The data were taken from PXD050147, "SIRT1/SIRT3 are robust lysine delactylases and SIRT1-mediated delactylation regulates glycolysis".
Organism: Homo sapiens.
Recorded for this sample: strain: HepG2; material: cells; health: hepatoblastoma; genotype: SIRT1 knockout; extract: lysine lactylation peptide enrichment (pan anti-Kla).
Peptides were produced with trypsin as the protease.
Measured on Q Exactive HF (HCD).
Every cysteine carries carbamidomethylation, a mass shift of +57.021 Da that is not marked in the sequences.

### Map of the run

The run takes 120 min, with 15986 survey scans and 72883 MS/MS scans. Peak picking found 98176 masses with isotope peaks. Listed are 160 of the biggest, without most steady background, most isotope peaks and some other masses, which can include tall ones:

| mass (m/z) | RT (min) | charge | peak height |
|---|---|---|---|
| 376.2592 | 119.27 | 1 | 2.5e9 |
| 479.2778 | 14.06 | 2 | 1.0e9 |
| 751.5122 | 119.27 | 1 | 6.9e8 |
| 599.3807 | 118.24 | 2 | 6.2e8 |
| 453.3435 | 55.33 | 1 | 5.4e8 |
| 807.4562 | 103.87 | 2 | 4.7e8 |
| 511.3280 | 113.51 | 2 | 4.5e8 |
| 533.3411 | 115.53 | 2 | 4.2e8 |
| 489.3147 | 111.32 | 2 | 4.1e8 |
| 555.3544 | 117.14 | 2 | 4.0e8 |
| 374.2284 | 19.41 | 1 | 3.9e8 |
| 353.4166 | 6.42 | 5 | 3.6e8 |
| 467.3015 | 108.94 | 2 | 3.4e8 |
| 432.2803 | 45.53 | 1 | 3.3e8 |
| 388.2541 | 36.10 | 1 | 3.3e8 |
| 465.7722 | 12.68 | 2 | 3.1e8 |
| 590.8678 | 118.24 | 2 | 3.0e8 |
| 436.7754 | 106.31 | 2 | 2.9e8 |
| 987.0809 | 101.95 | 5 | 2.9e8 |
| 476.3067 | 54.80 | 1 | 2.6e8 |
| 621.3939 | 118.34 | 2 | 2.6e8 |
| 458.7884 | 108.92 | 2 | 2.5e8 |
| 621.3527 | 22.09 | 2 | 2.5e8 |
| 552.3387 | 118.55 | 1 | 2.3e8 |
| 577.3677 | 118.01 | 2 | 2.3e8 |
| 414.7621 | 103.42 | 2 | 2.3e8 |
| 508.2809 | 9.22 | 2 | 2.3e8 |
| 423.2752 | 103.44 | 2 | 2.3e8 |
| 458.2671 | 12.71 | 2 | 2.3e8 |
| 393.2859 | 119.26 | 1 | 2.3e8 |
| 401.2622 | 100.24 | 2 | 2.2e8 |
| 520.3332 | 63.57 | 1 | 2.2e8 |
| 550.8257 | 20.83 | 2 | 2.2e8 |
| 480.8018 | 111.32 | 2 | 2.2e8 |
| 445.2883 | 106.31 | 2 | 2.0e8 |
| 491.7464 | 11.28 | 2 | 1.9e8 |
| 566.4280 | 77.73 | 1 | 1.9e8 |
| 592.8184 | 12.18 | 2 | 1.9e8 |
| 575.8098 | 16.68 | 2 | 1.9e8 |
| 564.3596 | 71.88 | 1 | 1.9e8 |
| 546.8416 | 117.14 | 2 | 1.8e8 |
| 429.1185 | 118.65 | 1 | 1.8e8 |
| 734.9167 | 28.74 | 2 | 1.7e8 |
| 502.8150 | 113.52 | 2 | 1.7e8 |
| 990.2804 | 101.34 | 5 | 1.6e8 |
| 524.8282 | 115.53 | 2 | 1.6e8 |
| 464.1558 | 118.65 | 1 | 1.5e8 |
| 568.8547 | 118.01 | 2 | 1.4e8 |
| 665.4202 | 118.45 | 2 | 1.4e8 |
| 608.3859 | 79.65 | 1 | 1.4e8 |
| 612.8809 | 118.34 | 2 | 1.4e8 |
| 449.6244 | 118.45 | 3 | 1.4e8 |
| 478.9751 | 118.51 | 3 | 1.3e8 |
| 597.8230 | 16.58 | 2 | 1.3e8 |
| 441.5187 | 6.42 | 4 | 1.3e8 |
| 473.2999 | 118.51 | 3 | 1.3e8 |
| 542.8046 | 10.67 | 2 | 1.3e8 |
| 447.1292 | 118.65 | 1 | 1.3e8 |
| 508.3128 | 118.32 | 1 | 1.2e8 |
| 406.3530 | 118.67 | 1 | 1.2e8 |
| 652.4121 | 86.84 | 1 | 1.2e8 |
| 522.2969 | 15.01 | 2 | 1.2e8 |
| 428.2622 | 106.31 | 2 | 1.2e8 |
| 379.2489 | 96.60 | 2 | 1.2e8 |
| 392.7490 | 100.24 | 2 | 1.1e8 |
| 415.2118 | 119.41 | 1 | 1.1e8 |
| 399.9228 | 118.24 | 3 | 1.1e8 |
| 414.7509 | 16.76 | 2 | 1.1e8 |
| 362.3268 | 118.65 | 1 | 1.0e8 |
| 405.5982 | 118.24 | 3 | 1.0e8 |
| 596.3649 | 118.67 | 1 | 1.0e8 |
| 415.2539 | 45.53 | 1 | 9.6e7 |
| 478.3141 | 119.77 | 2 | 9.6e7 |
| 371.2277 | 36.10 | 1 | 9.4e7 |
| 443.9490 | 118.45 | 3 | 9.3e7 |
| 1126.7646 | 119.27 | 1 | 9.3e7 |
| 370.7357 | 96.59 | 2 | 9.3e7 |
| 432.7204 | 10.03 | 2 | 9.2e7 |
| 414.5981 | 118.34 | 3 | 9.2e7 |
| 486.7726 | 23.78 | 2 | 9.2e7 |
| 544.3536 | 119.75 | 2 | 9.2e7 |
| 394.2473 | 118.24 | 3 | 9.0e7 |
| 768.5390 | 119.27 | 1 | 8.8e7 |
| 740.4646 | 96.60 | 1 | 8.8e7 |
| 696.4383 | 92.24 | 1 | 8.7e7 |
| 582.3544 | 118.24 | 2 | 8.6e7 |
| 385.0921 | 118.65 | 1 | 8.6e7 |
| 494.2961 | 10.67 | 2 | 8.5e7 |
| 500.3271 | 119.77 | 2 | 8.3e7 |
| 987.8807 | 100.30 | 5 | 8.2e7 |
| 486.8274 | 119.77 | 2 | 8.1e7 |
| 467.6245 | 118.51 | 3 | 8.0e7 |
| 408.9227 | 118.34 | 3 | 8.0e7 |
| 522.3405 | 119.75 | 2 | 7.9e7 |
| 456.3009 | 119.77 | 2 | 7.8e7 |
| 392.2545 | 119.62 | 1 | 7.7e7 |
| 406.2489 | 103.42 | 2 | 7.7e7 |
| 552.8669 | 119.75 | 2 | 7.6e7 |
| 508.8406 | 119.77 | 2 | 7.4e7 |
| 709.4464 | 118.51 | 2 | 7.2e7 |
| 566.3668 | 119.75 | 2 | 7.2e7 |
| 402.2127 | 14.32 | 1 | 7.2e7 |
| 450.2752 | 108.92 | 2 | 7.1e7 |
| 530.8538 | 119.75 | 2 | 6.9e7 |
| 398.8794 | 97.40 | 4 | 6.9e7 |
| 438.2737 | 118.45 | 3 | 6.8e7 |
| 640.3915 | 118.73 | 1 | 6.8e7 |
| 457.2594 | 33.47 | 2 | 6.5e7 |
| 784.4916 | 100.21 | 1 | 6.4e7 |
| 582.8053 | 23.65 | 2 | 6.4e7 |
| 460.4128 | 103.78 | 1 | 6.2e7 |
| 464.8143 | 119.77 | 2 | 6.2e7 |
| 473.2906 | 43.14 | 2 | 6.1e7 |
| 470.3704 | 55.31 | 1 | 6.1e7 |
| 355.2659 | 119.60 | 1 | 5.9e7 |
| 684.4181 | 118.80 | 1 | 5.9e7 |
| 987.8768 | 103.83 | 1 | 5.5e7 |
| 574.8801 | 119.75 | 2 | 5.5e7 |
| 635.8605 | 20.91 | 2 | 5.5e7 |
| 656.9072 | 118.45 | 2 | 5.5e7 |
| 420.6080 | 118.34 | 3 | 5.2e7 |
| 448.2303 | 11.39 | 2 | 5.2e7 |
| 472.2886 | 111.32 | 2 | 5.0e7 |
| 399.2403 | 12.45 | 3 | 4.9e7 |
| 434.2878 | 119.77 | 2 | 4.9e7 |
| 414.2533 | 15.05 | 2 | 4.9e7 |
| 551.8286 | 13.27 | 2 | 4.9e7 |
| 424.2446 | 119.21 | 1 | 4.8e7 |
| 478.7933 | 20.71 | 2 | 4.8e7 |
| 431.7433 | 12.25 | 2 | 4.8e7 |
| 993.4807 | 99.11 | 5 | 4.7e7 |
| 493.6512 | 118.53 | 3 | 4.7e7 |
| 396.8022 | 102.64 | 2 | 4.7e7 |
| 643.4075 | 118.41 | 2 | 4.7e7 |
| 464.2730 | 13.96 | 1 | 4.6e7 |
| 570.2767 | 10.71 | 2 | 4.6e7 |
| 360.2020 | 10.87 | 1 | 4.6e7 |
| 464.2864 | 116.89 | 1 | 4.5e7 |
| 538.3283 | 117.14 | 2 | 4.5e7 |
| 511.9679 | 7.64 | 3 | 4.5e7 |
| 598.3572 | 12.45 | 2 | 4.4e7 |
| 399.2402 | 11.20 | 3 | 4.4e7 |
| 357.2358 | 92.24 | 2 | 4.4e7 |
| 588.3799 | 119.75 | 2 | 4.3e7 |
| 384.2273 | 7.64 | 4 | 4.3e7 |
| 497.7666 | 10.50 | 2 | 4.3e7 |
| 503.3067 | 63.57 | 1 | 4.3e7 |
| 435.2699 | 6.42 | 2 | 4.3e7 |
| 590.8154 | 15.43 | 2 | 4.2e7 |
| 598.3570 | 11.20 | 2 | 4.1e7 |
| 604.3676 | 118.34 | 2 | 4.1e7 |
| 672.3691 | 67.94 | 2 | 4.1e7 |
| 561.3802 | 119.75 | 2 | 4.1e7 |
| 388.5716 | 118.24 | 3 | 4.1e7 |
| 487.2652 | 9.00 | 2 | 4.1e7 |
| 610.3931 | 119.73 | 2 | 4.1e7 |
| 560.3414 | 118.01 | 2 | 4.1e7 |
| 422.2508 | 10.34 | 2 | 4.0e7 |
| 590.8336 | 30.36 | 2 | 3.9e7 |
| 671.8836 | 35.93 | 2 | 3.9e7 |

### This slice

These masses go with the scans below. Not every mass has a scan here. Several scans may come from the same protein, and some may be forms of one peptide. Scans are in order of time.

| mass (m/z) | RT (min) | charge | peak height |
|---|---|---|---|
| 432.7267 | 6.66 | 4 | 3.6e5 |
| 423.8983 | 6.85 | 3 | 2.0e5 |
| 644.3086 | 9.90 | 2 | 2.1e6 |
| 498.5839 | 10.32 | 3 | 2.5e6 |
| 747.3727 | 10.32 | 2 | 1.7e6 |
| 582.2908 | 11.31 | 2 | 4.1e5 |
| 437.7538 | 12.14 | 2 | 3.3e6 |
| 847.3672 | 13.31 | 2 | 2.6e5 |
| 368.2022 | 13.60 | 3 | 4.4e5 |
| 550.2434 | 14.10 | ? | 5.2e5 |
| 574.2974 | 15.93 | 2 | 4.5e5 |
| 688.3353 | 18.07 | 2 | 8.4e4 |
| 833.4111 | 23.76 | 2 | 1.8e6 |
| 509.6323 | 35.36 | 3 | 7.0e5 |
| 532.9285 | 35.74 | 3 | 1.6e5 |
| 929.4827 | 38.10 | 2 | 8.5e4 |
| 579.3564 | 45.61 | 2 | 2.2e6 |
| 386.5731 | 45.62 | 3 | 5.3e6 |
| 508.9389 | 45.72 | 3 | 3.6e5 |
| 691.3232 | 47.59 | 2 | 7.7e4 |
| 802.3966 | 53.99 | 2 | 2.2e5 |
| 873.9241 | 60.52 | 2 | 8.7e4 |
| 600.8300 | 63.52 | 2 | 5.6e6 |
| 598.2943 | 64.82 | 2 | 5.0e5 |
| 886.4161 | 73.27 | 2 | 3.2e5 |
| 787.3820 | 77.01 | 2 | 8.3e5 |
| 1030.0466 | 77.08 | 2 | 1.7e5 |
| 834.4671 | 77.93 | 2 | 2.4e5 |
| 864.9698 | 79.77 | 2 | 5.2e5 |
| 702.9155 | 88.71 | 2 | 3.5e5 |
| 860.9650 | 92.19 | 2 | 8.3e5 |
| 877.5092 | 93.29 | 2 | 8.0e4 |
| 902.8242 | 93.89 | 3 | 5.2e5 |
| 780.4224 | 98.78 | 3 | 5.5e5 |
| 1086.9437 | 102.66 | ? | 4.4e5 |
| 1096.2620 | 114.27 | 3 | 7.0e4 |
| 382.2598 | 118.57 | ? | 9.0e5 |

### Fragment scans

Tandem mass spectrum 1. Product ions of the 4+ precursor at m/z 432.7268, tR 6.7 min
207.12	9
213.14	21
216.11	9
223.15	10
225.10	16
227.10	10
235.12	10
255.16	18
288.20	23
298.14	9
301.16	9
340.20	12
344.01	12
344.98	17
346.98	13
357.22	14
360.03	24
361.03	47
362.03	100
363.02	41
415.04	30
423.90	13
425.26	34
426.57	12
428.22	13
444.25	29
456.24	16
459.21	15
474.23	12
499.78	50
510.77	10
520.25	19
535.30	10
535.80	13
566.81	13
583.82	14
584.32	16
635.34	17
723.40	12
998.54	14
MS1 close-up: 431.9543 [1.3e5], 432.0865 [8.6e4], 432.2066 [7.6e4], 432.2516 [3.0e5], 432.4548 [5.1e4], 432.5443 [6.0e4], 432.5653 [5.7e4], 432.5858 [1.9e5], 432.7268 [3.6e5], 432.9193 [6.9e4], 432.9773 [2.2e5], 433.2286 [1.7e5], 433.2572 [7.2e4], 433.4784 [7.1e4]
Possible peptides:
1. HSPHHLK[Lactyl]EQHHIR 35%
Peaks accounted for:
425.26: y3
288.20: y2
213.14: y3²⁺
635.34: y9²⁺
225.10: b2
459.21: b4
423.90: y9³⁺
566.81: y8²⁺
428.22: prec-H2O⁴⁺

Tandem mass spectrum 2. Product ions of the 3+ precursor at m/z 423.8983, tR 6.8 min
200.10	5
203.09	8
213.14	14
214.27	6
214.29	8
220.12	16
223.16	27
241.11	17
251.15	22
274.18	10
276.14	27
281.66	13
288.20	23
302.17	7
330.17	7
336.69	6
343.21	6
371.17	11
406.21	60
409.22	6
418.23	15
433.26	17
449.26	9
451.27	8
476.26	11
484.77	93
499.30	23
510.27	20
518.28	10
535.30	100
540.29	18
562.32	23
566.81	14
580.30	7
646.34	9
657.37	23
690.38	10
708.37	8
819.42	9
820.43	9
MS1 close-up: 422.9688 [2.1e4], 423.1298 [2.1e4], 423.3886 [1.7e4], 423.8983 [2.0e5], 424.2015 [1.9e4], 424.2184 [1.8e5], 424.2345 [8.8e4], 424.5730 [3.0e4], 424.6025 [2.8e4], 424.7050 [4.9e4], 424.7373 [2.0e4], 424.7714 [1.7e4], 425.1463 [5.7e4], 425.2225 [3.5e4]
Possible peptides:
1. HLK[Lactyl]EQHHIR 90%
Peaks accounted for:
223.16: a2
288.20: y2
562.32: y4
251.15: b2
510.27: y7²⁺
433.26: b3-H2O
418.23: prec-NH3³⁺
213.14: y3²⁺
566.81: y8²⁺
281.66: y4²⁺
690.38: y5
819.42: y6
708.37: b5
451.27: b3

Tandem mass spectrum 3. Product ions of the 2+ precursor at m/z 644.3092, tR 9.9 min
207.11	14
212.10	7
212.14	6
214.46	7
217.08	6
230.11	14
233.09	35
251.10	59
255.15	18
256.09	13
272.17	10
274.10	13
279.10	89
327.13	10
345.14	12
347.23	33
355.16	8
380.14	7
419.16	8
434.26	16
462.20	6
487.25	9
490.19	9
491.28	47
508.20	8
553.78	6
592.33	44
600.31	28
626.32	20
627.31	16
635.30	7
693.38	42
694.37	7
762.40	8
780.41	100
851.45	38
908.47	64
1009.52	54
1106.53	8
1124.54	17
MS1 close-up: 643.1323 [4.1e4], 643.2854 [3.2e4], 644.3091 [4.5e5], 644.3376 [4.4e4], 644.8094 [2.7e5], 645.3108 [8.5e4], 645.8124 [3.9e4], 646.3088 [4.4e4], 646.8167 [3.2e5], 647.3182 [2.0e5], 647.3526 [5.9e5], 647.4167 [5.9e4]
Possible peptides:
1. YDTGASTTGSK[Lactyl]K 75%
Peaks accounted for:
780.41: y7
279.10: b2
908.47: y9
251.10: a2
1009.52: y10
491.28: y4
592.33: y5
693.38: y6
851.45: y8
347.23: y2
1124.54: y11
434.26: y3
230.11: internal TGA
274.10: internal DTG
256.09: internal DTG-H2O
345.14: internal DTGA
490.19: b5-H2O
1106.53: y11-H2O
508.20: b5
762.40: y7-H2O
419.16: b4-H2O
635.30: prec-H2O²⁺
380.14: b3
212.10: internal TGA-H2O
553.78: y11-H2O²⁺
217.08: internal DT

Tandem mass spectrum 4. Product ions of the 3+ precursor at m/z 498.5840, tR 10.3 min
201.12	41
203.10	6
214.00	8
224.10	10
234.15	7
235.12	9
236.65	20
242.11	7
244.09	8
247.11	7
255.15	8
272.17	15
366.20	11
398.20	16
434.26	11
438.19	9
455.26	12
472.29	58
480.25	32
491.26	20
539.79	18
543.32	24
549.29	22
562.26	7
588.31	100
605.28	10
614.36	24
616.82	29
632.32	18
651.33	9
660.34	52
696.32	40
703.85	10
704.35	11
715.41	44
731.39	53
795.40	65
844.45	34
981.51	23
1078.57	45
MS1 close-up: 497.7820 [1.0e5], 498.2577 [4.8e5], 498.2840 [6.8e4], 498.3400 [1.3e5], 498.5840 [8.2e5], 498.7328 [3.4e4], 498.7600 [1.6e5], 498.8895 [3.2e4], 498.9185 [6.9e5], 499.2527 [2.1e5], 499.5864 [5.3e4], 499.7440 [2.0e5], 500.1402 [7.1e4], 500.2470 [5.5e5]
Possible peptides:
1. SSSGPPHETAAPK[Lactyl]R 70%
Peaks accounted for:
588.31: y10²⁺
472.29: y3
660.34: y12²⁺
1078.57: y9
715.41: y6
844.45: y7
616.82: y11²⁺
614.36: y5
543.32: y4
981.51: y8
236.65: y3²⁺
491.26: y8²⁺
539.79: y9²⁺
455.26: y3-NH3
704.35: y13²⁺ 13C
224.10: internal SGP-H2O
703.85: y13²⁺
235.12: internal PH
651.33: y12-H2O²⁺
244.09: b3-H2O
562.26: internal PPHET
242.11: internal SGP

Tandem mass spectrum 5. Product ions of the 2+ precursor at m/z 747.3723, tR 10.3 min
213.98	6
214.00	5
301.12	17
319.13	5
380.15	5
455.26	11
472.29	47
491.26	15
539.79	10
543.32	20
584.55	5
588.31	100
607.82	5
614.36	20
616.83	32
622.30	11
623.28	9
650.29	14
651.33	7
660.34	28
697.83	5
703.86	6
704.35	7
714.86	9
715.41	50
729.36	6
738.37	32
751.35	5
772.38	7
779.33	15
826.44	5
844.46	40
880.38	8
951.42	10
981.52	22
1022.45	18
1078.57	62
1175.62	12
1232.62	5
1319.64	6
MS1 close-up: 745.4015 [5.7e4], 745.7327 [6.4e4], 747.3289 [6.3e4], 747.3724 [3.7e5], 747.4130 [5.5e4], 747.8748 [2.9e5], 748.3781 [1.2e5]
Possible peptides:
1. SSSGPPHETAAPK[Lactyl]R 75%
Peaks accounted for:
588.31: y10²⁺
1078.57: y9
715.41: y6
472.29: y3
844.46: y7
616.83: y11²⁺
738.37: prec-H2O²⁺
660.34: y12²⁺
981.52: y8
543.32: y4
614.36: y5
1022.45: b11
301.12: b4-H2O
779.33: b8
491.26: y8²⁺
650.29: b7
1175.62: y10
622.30: a7
455.26: y3-NH3
539.79: y9²⁺
951.42: b10
880.38: b9
651.33: y12-H2O²⁺
1319.64: b13
703.86: y13²⁺
826.44: y7-H2O
607.82: y11-H2O²⁺
319.13: b4
1232.62: y11

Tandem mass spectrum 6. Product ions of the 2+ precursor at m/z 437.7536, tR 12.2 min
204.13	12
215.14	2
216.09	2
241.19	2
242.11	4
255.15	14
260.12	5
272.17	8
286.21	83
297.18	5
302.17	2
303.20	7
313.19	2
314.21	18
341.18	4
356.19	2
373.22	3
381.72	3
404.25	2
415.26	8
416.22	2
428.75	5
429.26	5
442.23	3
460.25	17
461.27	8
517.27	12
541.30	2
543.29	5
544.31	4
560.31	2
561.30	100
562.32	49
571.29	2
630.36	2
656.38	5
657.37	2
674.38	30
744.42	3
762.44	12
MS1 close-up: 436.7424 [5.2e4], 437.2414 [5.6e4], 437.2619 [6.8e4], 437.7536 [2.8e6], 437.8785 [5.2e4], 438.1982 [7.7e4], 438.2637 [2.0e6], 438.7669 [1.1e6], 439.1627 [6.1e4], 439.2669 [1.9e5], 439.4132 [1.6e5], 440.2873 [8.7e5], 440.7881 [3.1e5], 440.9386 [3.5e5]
Possible peptides:
1. K[Lactyl]LTSTPR 75%
Peaks accounted for:
561.30: y5
286.21: a2
674.38: y6
314.21: b2
460.25: y4
255.15: y2-NH3
272.17: y2
415.26: b3
297.18: b2-NH3
656.38: y6-H2O
543.29: y5-H2O
428.75: prec-H2O²⁺
373.22: y3
302.17: b5²⁺
356.19: y3-NH3
215.14: internal LT

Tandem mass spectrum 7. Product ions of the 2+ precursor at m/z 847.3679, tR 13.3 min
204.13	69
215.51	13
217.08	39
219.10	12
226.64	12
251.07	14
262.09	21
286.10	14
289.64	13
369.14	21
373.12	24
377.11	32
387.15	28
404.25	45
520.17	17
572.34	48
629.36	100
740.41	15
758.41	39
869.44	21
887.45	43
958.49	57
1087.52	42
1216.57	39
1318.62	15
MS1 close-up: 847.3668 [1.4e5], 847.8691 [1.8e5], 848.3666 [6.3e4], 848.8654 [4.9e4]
Possible peptides:
1. SECTEEAEEGPAK[Lactyl]GK 75%
Peaks accounted for:
629.36: y6
204.13: y2
958.49: y9
572.34: y5
404.25: y3
887.45: y8
1087.52: y10
758.41: y7
1216.57: y11
217.08: b2
377.11: b3
387.15: internal AEEG
262.09: internal CT
869.44: y8-H2O
740.41: y7-H2O

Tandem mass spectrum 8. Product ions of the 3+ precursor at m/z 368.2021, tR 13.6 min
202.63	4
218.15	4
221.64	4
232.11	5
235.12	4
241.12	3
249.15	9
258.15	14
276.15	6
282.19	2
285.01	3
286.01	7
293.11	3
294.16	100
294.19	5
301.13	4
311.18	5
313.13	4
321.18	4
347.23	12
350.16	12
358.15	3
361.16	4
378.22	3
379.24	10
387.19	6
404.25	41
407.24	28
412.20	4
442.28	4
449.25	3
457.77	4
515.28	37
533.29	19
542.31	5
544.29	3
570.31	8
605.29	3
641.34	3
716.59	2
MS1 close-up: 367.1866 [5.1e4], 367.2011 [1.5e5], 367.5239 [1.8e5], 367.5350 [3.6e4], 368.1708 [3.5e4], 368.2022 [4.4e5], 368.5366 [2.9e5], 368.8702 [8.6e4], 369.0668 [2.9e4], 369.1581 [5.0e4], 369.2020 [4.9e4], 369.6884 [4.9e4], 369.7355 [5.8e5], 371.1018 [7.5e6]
Possible peptides:
1. GHVIYEGK[Lactyl]K 60%
2. GHVIYEGKK[Lactyl] 15%
Peaks accounted for (top candidate):
294.16: b3
404.25: y3
515.28: y4-H2O
407.24: b4
533.29: y4
258.15: y4-H2O²⁺
347.23: y2
379.24: a4
570.31: b5
387.19: internal EGK[Lactyl]
276.15: b3-H2O
542.31: a5
202.63: y3²⁺
293.11: internal YE

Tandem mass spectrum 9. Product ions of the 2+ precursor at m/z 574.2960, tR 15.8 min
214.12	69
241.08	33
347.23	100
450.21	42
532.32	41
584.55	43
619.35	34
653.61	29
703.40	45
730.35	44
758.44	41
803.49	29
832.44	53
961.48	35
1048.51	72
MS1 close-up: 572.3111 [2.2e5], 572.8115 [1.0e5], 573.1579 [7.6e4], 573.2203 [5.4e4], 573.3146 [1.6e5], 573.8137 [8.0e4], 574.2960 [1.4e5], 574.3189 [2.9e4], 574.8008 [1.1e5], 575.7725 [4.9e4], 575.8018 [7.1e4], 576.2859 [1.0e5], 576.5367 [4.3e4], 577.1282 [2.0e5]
Possible peptides:
1. VSEEENLK[Lactyl]K 65%
2. VSEEENLKK[Lactyl] 5%
Peaks accounted for (top candidate):
347.23: y2
1048.51: y8
832.44: y6
703.40: y5
961.48: y7

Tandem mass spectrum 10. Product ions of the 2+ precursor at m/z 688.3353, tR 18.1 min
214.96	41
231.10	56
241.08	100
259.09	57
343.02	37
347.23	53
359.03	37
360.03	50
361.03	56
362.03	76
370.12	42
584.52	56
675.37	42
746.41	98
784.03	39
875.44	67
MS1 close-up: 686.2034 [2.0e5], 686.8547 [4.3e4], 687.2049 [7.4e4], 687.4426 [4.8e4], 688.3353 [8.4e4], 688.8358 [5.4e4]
Possible peptides:
1. EEEIEAQEK[Lactyl]AK 30%
2. EEEIEAQEKAK[Lactyl] 10%
Peaks accounted for (top candidate):
241.08: b2-H2O
746.41: y6
875.44: y7
259.09: b2
231.10: a2
370.12: b3-H2O
675.37: y5

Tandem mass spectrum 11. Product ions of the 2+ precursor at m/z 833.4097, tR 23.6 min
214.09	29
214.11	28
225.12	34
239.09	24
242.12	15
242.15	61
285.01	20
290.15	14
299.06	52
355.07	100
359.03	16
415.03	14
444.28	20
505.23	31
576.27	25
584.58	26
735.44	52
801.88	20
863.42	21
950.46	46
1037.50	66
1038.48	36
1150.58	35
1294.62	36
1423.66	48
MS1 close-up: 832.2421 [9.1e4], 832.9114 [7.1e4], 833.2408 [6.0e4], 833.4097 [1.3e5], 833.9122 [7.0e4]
Possible peptides:
1. LQEGSLSSSK[Lactyl]ASQDR isolated at M+1 90%
Peaks accounted for:
1037.50: y9
242.15: b2
1423.66: y13
950.46: y8
1294.62: y12
1150.58: y10
225.12: b2-NH3
505.23: y4
576.27: y5
863.42: y7
290.15: y2

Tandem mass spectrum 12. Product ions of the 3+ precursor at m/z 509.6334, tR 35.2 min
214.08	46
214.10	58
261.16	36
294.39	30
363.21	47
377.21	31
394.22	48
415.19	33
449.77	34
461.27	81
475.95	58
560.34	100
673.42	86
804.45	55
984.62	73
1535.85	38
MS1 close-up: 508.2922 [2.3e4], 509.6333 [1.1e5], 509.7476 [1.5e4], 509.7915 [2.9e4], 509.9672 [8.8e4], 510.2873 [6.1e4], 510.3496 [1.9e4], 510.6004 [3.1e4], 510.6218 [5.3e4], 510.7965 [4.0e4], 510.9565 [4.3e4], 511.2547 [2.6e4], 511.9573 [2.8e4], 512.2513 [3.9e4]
Possible peptides:
1. TPESKPTILVK[Lactyl]NK 40%
Peaks accounted for:
560.34: y4
673.42: y5
461.27: y3
984.62: y8
475.95: y12³⁺
261.16: y2

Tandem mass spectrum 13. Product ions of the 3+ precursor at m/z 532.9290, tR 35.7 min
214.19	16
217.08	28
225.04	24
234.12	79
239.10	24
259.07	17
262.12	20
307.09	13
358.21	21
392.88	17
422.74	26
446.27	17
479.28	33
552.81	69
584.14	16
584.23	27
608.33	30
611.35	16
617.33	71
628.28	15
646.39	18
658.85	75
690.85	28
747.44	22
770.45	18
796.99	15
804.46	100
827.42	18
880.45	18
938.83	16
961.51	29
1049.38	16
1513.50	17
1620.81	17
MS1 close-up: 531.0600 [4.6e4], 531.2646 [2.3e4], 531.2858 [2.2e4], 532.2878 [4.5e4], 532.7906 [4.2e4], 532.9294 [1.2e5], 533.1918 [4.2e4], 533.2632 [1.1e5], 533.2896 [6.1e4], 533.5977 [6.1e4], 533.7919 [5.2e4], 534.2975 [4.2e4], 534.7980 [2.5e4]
Possible peptides:
1. SEM[Oxidation]EFIESK[Lactyl]RPR 70%
Peaks accounted for:
658.85: y10-CH4SO²⁺
617.33: y9²⁺
552.81: y8²⁺
479.28: y7²⁺
608.33: y9-H2O²⁺
690.85: y10²⁺
217.08: b2
422.74: y6²⁺
358.21: y5²⁺
827.42: y6-NH3
611.35: y4-NH3

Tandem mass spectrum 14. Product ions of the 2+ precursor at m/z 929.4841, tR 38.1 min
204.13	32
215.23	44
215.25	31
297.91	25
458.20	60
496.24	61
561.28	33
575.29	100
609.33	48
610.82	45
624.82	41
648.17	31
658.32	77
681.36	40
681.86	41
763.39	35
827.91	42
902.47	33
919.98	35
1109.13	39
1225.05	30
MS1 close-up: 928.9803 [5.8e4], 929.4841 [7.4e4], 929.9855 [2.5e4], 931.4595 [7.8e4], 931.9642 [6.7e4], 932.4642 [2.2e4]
Possible peptides:
1. GREDSLPK[Lactyl]GHVIYEGK isolated at M+1 40%
Peaks accounted for:
575.29: b10²⁺
658.32: b6
496.24: y4
458.20: b4
609.33: y5
681.86: b12²⁺ 13C
624.82: b11²⁺
681.36: b12²⁺
919.98: prec-H2O²⁺
902.47: y8
204.13: y2

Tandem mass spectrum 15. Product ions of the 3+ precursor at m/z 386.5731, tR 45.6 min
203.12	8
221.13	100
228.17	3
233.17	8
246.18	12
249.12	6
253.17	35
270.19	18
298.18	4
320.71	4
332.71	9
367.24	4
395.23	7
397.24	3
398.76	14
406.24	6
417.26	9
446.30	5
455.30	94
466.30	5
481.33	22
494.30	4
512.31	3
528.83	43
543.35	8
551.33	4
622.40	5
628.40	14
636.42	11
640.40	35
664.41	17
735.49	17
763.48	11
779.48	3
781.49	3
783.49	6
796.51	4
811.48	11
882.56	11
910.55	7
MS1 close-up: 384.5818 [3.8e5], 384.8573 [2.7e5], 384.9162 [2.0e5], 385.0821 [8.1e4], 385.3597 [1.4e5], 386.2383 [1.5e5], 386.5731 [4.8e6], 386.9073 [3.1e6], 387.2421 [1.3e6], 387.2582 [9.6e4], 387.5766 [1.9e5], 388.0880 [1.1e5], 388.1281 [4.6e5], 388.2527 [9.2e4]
Possible peptides:
1. TFLRPPK[Lactyl]VK 75%
Peaks accounted for:
221.13: a2
455.30: y7²⁺
528.83: y8²⁺
640.40: y5
270.19: internal LR
398.76: y6²⁺
246.18: y2
417.26: internal FLR
543.35: y4
395.23: internal PPK[Lactyl]
249.12: b2
446.30: y3
796.51: y6
298.18: internal PK[Lactyl]
551.33: internal RPPK[Lactyl]
320.71: y5²⁺
494.30: internal PPK[Lactyl]V
228.17: y2-H2O
779.48: y6-NH3
397.24: internal PK[Lactyl]V

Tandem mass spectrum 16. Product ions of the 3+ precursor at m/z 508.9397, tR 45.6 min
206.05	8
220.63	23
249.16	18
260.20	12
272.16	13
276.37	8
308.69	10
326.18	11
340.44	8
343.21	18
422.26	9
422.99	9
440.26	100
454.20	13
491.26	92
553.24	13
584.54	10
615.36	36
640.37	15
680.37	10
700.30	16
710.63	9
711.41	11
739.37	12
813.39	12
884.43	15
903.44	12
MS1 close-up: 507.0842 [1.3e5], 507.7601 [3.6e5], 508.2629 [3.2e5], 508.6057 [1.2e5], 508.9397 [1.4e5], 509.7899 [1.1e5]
Possible peptides:
1. ADTGHAFLAK[Lactyl]PPAR isolated at M+1 40%
Peaks accounted for:
440.26: y4
220.63: y4²⁺
343.21: y3
700.30: b7
884.43: b9
640.37: y5
553.24: b6
272.16: internal AK[Lactyl]
813.39: b8
326.18: y3-NH3
711.41: y6

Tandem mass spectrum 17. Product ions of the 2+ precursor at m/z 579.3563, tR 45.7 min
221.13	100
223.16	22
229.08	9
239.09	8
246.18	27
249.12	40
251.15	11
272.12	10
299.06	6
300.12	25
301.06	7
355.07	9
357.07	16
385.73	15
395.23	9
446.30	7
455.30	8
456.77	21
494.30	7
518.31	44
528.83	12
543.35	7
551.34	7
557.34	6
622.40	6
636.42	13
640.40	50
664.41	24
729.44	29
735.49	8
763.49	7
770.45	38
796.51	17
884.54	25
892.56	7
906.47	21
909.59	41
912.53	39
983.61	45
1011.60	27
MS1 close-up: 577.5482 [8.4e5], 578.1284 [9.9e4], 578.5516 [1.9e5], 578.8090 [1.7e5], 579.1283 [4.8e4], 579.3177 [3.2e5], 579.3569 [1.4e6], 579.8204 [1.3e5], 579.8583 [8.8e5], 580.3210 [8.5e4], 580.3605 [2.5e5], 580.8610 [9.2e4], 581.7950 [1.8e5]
Possible peptides:
1. TFLRPPK[Lactyl]VK 75%
Peaks accounted for:
221.13: a2
640.40: y5
983.61: a8
518.31: b4
909.59: y7
249.12: b2
912.53: b7
246.18: y2
1011.60: b8
884.54: a7
456.77: b7²⁺
796.51: y6
528.83: y8²⁺
395.23: internal PPK[Lactyl]
455.30: y7²⁺
892.56: y7-NH3
543.35: y4
446.30: y3
494.30: internal PPK[Lactyl]V

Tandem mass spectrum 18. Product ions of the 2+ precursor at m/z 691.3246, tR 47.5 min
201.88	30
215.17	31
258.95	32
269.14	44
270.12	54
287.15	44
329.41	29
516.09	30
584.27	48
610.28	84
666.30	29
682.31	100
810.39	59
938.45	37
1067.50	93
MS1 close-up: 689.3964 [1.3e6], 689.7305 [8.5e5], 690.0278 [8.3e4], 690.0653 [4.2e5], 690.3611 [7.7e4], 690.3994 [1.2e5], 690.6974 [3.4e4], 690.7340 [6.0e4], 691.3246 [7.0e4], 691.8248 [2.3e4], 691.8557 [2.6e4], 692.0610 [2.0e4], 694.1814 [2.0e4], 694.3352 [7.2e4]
Possible peptides:
1. QWEQK[Lactyl]FCQR 90%
Peaks accounted for:
682.31: prec-H2O²⁺
1067.50: y7
610.28: y4
810.39: y5
287.15: a2
938.45: y6

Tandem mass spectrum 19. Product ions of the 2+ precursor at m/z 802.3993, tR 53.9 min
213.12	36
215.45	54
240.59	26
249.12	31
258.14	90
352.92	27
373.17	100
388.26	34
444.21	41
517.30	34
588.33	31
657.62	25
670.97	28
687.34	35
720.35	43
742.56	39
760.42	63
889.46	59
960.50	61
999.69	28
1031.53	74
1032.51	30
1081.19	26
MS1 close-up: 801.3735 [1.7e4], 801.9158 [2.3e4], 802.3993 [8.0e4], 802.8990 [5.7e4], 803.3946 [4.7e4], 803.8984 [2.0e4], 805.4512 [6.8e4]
Possible peptides:
1. GK[Lactyl]DAEAAEATAEGALK 75%
Peaks accounted for:
373.17: b3
258.14: b2
760.42: y8
960.50: y10
889.46: y9
444.21: b4
388.26: y4
517.30: y5
588.33: y6

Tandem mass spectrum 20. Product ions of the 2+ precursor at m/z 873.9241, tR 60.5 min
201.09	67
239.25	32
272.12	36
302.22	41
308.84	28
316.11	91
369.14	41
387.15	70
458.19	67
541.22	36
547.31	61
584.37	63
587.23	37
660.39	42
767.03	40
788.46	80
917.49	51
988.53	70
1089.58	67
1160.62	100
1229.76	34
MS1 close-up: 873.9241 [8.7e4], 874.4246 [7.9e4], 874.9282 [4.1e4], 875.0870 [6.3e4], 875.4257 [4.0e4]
Possible peptides:
1. DAEAAEATAEGALK[Lactyl]AEK 75%
Peaks accounted for:
1160.62: y11
316.11: b3
788.46: y7
988.53: y9
387.15: b4
458.19: b5
1089.58: y10
201.09: internal AE
547.31: y4
917.49: y8
660.39: y5
369.14: b4-H2O
587.23: b6
272.12: internal AEA

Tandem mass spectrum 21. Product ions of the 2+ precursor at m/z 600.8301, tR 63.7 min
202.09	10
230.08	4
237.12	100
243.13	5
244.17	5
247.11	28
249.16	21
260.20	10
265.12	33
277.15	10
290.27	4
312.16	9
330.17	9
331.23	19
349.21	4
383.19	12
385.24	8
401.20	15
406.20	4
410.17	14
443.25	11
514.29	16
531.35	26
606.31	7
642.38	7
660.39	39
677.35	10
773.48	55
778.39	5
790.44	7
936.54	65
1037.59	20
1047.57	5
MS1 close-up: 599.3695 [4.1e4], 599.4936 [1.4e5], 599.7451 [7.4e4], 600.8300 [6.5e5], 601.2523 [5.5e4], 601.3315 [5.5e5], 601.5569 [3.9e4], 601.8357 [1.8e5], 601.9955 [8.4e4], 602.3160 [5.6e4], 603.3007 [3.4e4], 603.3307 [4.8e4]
Possible peptides:
1. YTYLEK[Lactyl]AIK 75%
Peaks accounted for:
237.12: a2
936.54: y7
773.48: y6
660.39: y5
265.12: b2
247.11: b2-H2O
531.35: y4
249.16: internal YL-CO
1037.59: y8
331.23: y3
514.29: internal LEK[Lactyl]A
401.20: internal EK[Lactyl]A
410.17: b3-H2O
383.19: internal EK[Lactyl]A-H2O
443.25: internal LEK[Lactyl]
277.15: internal YL
260.20: y2
312.16: internal EK[Lactyl]-H2O
330.17: internal EK[Lactyl]
385.24: internal K[Lactyl]AI
642.38: y5-H2O
606.31: internal YLEK[Lactyl]
243.13: internal LE
406.20: internal YLE

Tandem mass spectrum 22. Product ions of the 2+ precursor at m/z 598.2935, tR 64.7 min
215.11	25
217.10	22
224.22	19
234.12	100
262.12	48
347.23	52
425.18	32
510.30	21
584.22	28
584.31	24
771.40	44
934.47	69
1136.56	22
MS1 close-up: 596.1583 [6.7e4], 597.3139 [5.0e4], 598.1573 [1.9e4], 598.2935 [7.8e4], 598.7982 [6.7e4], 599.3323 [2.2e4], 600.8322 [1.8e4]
Possible peptides:
1. NFYFNYK[Lactyl]K 65%
2. NFYFNYKK[Lactyl] 10%
Peaks accounted for (top candidate):
234.12: a2
934.47: y6
347.23: y2
262.12: b2
771.40: y5
425.18: b3
510.30: y3

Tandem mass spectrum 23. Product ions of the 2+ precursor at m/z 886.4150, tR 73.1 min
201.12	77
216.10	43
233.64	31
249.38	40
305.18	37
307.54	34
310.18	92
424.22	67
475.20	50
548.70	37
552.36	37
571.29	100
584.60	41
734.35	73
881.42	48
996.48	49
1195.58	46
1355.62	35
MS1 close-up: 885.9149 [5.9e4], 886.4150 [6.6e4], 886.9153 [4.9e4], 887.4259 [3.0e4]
Possible peptides:
1. TVSQCK[Lactyl]NFYFNYK isolated at M+1 90%
Peaks accounted for:
571.29: y4
310.18: y2
201.12: b2
734.35: y5
424.22: y3
475.20: internal CK[Lactyl]N
881.42: y6
1195.58: y8
216.10: internal SQ
1355.62: y9

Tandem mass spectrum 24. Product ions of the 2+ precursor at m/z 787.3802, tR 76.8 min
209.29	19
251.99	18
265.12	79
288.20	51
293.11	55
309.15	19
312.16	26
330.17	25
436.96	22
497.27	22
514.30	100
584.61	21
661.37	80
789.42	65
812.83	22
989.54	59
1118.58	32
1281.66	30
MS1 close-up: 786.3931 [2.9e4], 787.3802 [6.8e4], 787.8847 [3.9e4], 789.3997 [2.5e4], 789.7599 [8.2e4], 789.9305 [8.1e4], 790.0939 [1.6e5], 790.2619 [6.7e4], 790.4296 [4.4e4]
Possible peptides:
1. EYYEK[Lactyl]QFPEIR 75%
Peaks accounted for:
514.30: y4
661.37: y5
265.12: a2
789.42: y6
989.54: y7
293.11: b2
288.20: y2
1118.58: y8
1281.66: y9
312.16: internal EK[Lactyl]-H2O
330.17: internal EK[Lactyl]
497.27: y4-NH3

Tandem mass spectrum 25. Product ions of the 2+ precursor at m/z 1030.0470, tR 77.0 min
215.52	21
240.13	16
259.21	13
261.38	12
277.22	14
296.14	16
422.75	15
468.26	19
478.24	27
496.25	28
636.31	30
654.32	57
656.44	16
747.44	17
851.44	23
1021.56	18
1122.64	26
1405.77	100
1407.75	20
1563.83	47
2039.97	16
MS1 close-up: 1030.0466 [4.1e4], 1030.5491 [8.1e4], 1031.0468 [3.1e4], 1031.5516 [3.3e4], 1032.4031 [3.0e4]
Possible peptides:
1. GSITHGTPADVLYK[Lactyl]GTITR 35%
Peaks accounted for:
1405.77: y12
654.32: b7
1563.83: y14
636.31: b7-H2O
496.25: b5
478.24: b5-H2O
1122.64: y9
747.44: y6
240.13: b3-H2O
296.14: internal THG

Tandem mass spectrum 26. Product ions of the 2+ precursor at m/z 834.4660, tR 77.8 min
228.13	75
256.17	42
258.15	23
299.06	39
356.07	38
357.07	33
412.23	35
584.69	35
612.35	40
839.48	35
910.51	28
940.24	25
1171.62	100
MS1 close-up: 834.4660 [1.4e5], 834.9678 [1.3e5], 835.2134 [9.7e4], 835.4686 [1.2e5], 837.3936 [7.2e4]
Possible peptides:
1. GVVQLFNAVQK[Lactyl]HQK 40%
Peaks accounted for:
1171.62: y9
228.13: internal VQ
256.17: b3
612.35: y4
412.23: y3
839.48: y6
910.51: y7
258.15: y2-NH3

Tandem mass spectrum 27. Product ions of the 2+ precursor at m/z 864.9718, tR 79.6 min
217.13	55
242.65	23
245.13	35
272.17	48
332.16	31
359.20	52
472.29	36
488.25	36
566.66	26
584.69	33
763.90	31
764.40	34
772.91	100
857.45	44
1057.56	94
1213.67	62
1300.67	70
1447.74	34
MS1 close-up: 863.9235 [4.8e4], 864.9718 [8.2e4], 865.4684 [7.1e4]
Possible peptides:
1. LAPFSGVK[Lactyl]QEQLSPR 75%
Peaks accounted for:
772.91: y13²⁺
1057.56: y8
1300.67: y11
1213.67: y10
217.13: internal PF-CO
359.20: y3
272.17: y2
857.45: y7
472.29: y4
488.25: internal PFSGV
245.13: internal PF
764.40: y13-NH3²⁺
1447.74: y12
332.16: internal PFS
763.90: y13-H2O²⁺

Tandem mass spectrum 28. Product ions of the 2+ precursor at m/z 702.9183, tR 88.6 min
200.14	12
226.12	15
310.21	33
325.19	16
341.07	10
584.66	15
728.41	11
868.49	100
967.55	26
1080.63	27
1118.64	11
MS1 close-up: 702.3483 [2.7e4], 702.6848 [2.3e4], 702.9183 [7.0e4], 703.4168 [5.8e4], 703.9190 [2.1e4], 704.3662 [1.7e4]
Possible peptides:
1. GAPVIVPELGK[Lactyl]PR 35%
Peaks accounted for:
868.49: y7
310.21: internal PVI
1080.63: y9
967.55: y8
325.19: b4
226.12: b3

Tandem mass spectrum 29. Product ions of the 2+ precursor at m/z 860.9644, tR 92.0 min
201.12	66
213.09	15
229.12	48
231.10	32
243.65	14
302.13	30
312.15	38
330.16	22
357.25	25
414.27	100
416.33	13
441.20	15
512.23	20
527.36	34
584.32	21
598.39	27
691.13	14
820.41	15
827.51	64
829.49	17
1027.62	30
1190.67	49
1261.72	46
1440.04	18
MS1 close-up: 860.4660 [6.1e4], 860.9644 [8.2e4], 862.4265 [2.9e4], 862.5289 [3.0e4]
Possible peptides:
1. DLTEAYK[Lactyl]TQALGPLK isolated at M+1 90%
Peaks accounted for:
414.27: y4
201.12: a2
827.51: y8
1190.67: y10
229.12: b2
1261.72: y11
312.15: b3-H2O
527.36: y5
231.10: internal TE
1027.62: y9
302.13: internal TEA
598.39: y6
357.25: y3
330.16: b3
512.23: b5-H2O
213.09: internal TE-H2O
441.20: b4-H2O

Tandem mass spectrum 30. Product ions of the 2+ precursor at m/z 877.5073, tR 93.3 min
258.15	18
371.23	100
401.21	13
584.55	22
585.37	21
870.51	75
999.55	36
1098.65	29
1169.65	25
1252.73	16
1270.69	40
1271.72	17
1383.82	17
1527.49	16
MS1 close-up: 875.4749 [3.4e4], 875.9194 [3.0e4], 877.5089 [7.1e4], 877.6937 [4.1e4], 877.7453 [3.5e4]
Possible peptides:
1. K[Lactyl]GIITAVEPSTPTVLR 40%
Peaks accounted for:
371.23: b3
870.51: y8
1270.69: y12
999.55: y9
1169.65: b11
585.37: b5
258.15: b2

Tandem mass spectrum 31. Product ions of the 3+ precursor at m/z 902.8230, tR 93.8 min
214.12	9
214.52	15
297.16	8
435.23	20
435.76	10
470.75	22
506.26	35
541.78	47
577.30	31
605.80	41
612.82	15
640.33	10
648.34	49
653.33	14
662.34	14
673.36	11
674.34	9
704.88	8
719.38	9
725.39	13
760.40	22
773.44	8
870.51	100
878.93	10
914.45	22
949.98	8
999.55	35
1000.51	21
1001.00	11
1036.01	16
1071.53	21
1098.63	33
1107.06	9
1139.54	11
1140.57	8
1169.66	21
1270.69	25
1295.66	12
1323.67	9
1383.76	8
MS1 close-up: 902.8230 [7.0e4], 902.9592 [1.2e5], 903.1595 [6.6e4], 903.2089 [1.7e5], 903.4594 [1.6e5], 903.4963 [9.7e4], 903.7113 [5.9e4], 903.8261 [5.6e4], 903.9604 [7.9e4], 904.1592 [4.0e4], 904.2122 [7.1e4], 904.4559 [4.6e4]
Possible peptides:
1. PSVLHNTGM[Oxidation]K[Lactyl]GIITAVEPSTPTVLR 40%
Peaks accounted for:
870.51: y8
648.34: b6
605.80: b11²⁺
999.55: y9
1098.63: y10
1270.69: y12
760.40: b14-H2O²⁺
1169.66: y11
653.33: b12-H2O²⁺
662.34: b12²⁺
435.76: y8²⁺
1323.67: b12
773.44: y7
1383.76: y13

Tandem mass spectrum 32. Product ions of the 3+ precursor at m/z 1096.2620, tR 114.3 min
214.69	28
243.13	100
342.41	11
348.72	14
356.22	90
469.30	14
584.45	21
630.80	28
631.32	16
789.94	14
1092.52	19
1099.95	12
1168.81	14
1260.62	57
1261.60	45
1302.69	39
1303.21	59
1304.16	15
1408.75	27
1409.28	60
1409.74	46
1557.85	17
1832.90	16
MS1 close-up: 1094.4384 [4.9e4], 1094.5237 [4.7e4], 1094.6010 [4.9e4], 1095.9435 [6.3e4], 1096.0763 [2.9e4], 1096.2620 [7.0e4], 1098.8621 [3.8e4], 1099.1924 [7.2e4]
Possible peptides:
1. LELLPDPLLRPSPLLATGQPAGSEDLTK[Lactyl]DR isolated at M+2 35%
2. LELLPDPLLRPSPLLATGQ[Deamidated]PAGSEDLTK[Lactyl]DR isolated at M+1 5%
Peaks accounted for (top candidate):
243.13: b2
356.22: b3
1260.62: y11
1302.69: y24²⁺
630.80: y11²⁺
1408.75: y26²⁺
1092.52: y9
469.30: b4

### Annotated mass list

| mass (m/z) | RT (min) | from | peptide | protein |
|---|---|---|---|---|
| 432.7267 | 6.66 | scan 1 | HSPHHLK[Lactyl]EQHHIR (only a guess) | NCOR2, if the peptide is right |
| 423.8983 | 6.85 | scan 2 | HLK[Lactyl]EQHHIR | NCOR2 |
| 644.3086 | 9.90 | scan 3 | YDTGASTTGSK[Lactyl]K (uncertain) | NCOR2, if the peptide is right |
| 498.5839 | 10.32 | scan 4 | SSSGPPHETAAPK[Lactyl]R (uncertain) | NCOR2, if the peptide is right |
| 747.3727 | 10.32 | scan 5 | SSSGPPHETAAPK[Lactyl]R (uncertain) | NCOR2, if the peptide is right |
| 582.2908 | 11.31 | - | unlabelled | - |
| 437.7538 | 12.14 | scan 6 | K[Lactyl]LTSTPR (uncertain) | NCOR2, if the peptide is right |
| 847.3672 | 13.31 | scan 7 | SECTEEAEEGPAK[Lactyl]GK (uncertain) | NCOR2, if the peptide is right |
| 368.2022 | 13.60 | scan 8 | GHVIYEGK[Lactyl]K (uncertain) | NCOR2, if the peptide is right |
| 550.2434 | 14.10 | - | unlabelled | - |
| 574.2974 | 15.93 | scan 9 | VSEEENLK[Lactyl]K (uncertain) | RRP15, if the peptide is right |
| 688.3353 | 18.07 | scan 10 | EEEIEAQEK[Lactyl]AK (only a guess) | DNAJC8, if the peptide is right |
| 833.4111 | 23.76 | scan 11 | LQEGSLSSSK[Lactyl]ASQDR isolated at M+1 | NCOR2 |
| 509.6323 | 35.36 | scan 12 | TPESKPTILVK[Lactyl]NK (only a guess) | RRP15, if the peptide is right |
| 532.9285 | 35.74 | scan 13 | SEM[Oxidation]EFIESK[Lactyl]RPR (uncertain) | NCOR2, if the peptide is right |
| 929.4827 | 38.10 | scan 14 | GREDSLPK[Lactyl]GHVIYEGK isolated at M+1 (only a guess) | NCOR2, if the peptide is right |
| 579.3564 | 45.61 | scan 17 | TFLRPPK[Lactyl]VK (uncertain) | DNAJC8, if the peptide is right |
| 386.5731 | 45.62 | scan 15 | TFLRPPK[Lactyl]VK (uncertain) | DNAJC8, if the peptide is right |
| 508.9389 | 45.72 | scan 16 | ADTGHAFLAK[Lactyl]PPAR isolated at M+1 (only a guess) | NCOR2, if the peptide is right |
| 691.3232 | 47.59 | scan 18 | QWEQK[Lactyl]FCQR | NCOR2 |
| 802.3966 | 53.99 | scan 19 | GK[Lactyl]DAEAAEATAEGALK (uncertain) | NCOR2, if the peptide is right |
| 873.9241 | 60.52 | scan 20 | DAEAAEATAEGALK[Lactyl]AEK (uncertain) | NCOR2, if the peptide is right |
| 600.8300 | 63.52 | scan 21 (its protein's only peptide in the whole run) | YTYLEK[Lactyl]AIK (uncertain) | USP7, if the peptide is right (rests on one peptide) |
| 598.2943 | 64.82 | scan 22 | NFYFNYK[Lactyl]K (uncertain) | NCOR2, if the peptide is right |
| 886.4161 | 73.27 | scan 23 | TVSQCK[Lactyl]NFYFNYK isolated at M+1 | NCOR2 |
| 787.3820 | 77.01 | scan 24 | EYYEK[Lactyl]QFPEIR (uncertain) | NCOR2 (or a close relative), if the peptide is right |
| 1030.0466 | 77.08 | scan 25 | GSITHGTPADVLYK[Lactyl]GTITR (only a guess) | NCOR2, if the peptide is right |
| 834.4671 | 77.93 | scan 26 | GVVQLFNAVQK[Lactyl]HQK (only a guess) | RRP15, if the peptide is right |
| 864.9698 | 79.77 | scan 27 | LAPFSGVK[Lactyl]QEQLSPR (uncertain) | NCOR2, if the peptide is right |
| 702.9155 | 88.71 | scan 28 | GAPVIVPELGK[Lactyl]PR (only a guess) | NCOR2, if the peptide is right |
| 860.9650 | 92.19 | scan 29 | DLTEAYK[Lactyl]TQALGPLK isolated at M+1 | NCOR2 |
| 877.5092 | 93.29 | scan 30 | K[Lactyl]GIITAVEPSTPTVLR (only a guess) | NCOR2, if the peptide is right |
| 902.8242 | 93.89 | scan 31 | PSVLHNTGM[Oxidation]K[Lactyl]GIITAVEPSTPTVLR (only a guess) | NCOR2, if the peptide is right |
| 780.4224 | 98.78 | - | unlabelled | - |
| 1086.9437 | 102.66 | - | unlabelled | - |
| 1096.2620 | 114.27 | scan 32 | LELLPDPLLRPSPLLATGQPAGSEDLTK[Lactyl]DR isolated at M+2 (only a guess) | NCOR2, if the peptide is right |
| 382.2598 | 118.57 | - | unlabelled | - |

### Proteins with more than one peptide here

- Scans 2, 11, 18, 23 and 29: 5 peptides of Nuclear receptor corepressor 2 (NCOR2, Q9Y618). These scans cover residues 293-301, 645-657, 1344-1352, 1392-1406 and 1569-1583 of its 2514 residues. Scans 1, 3, 4, 5, 6, 7, 8, 13, 14, 16, 19, 20, 22, 24, 25, 27, 28, 30, 31 and 32 may belong here too.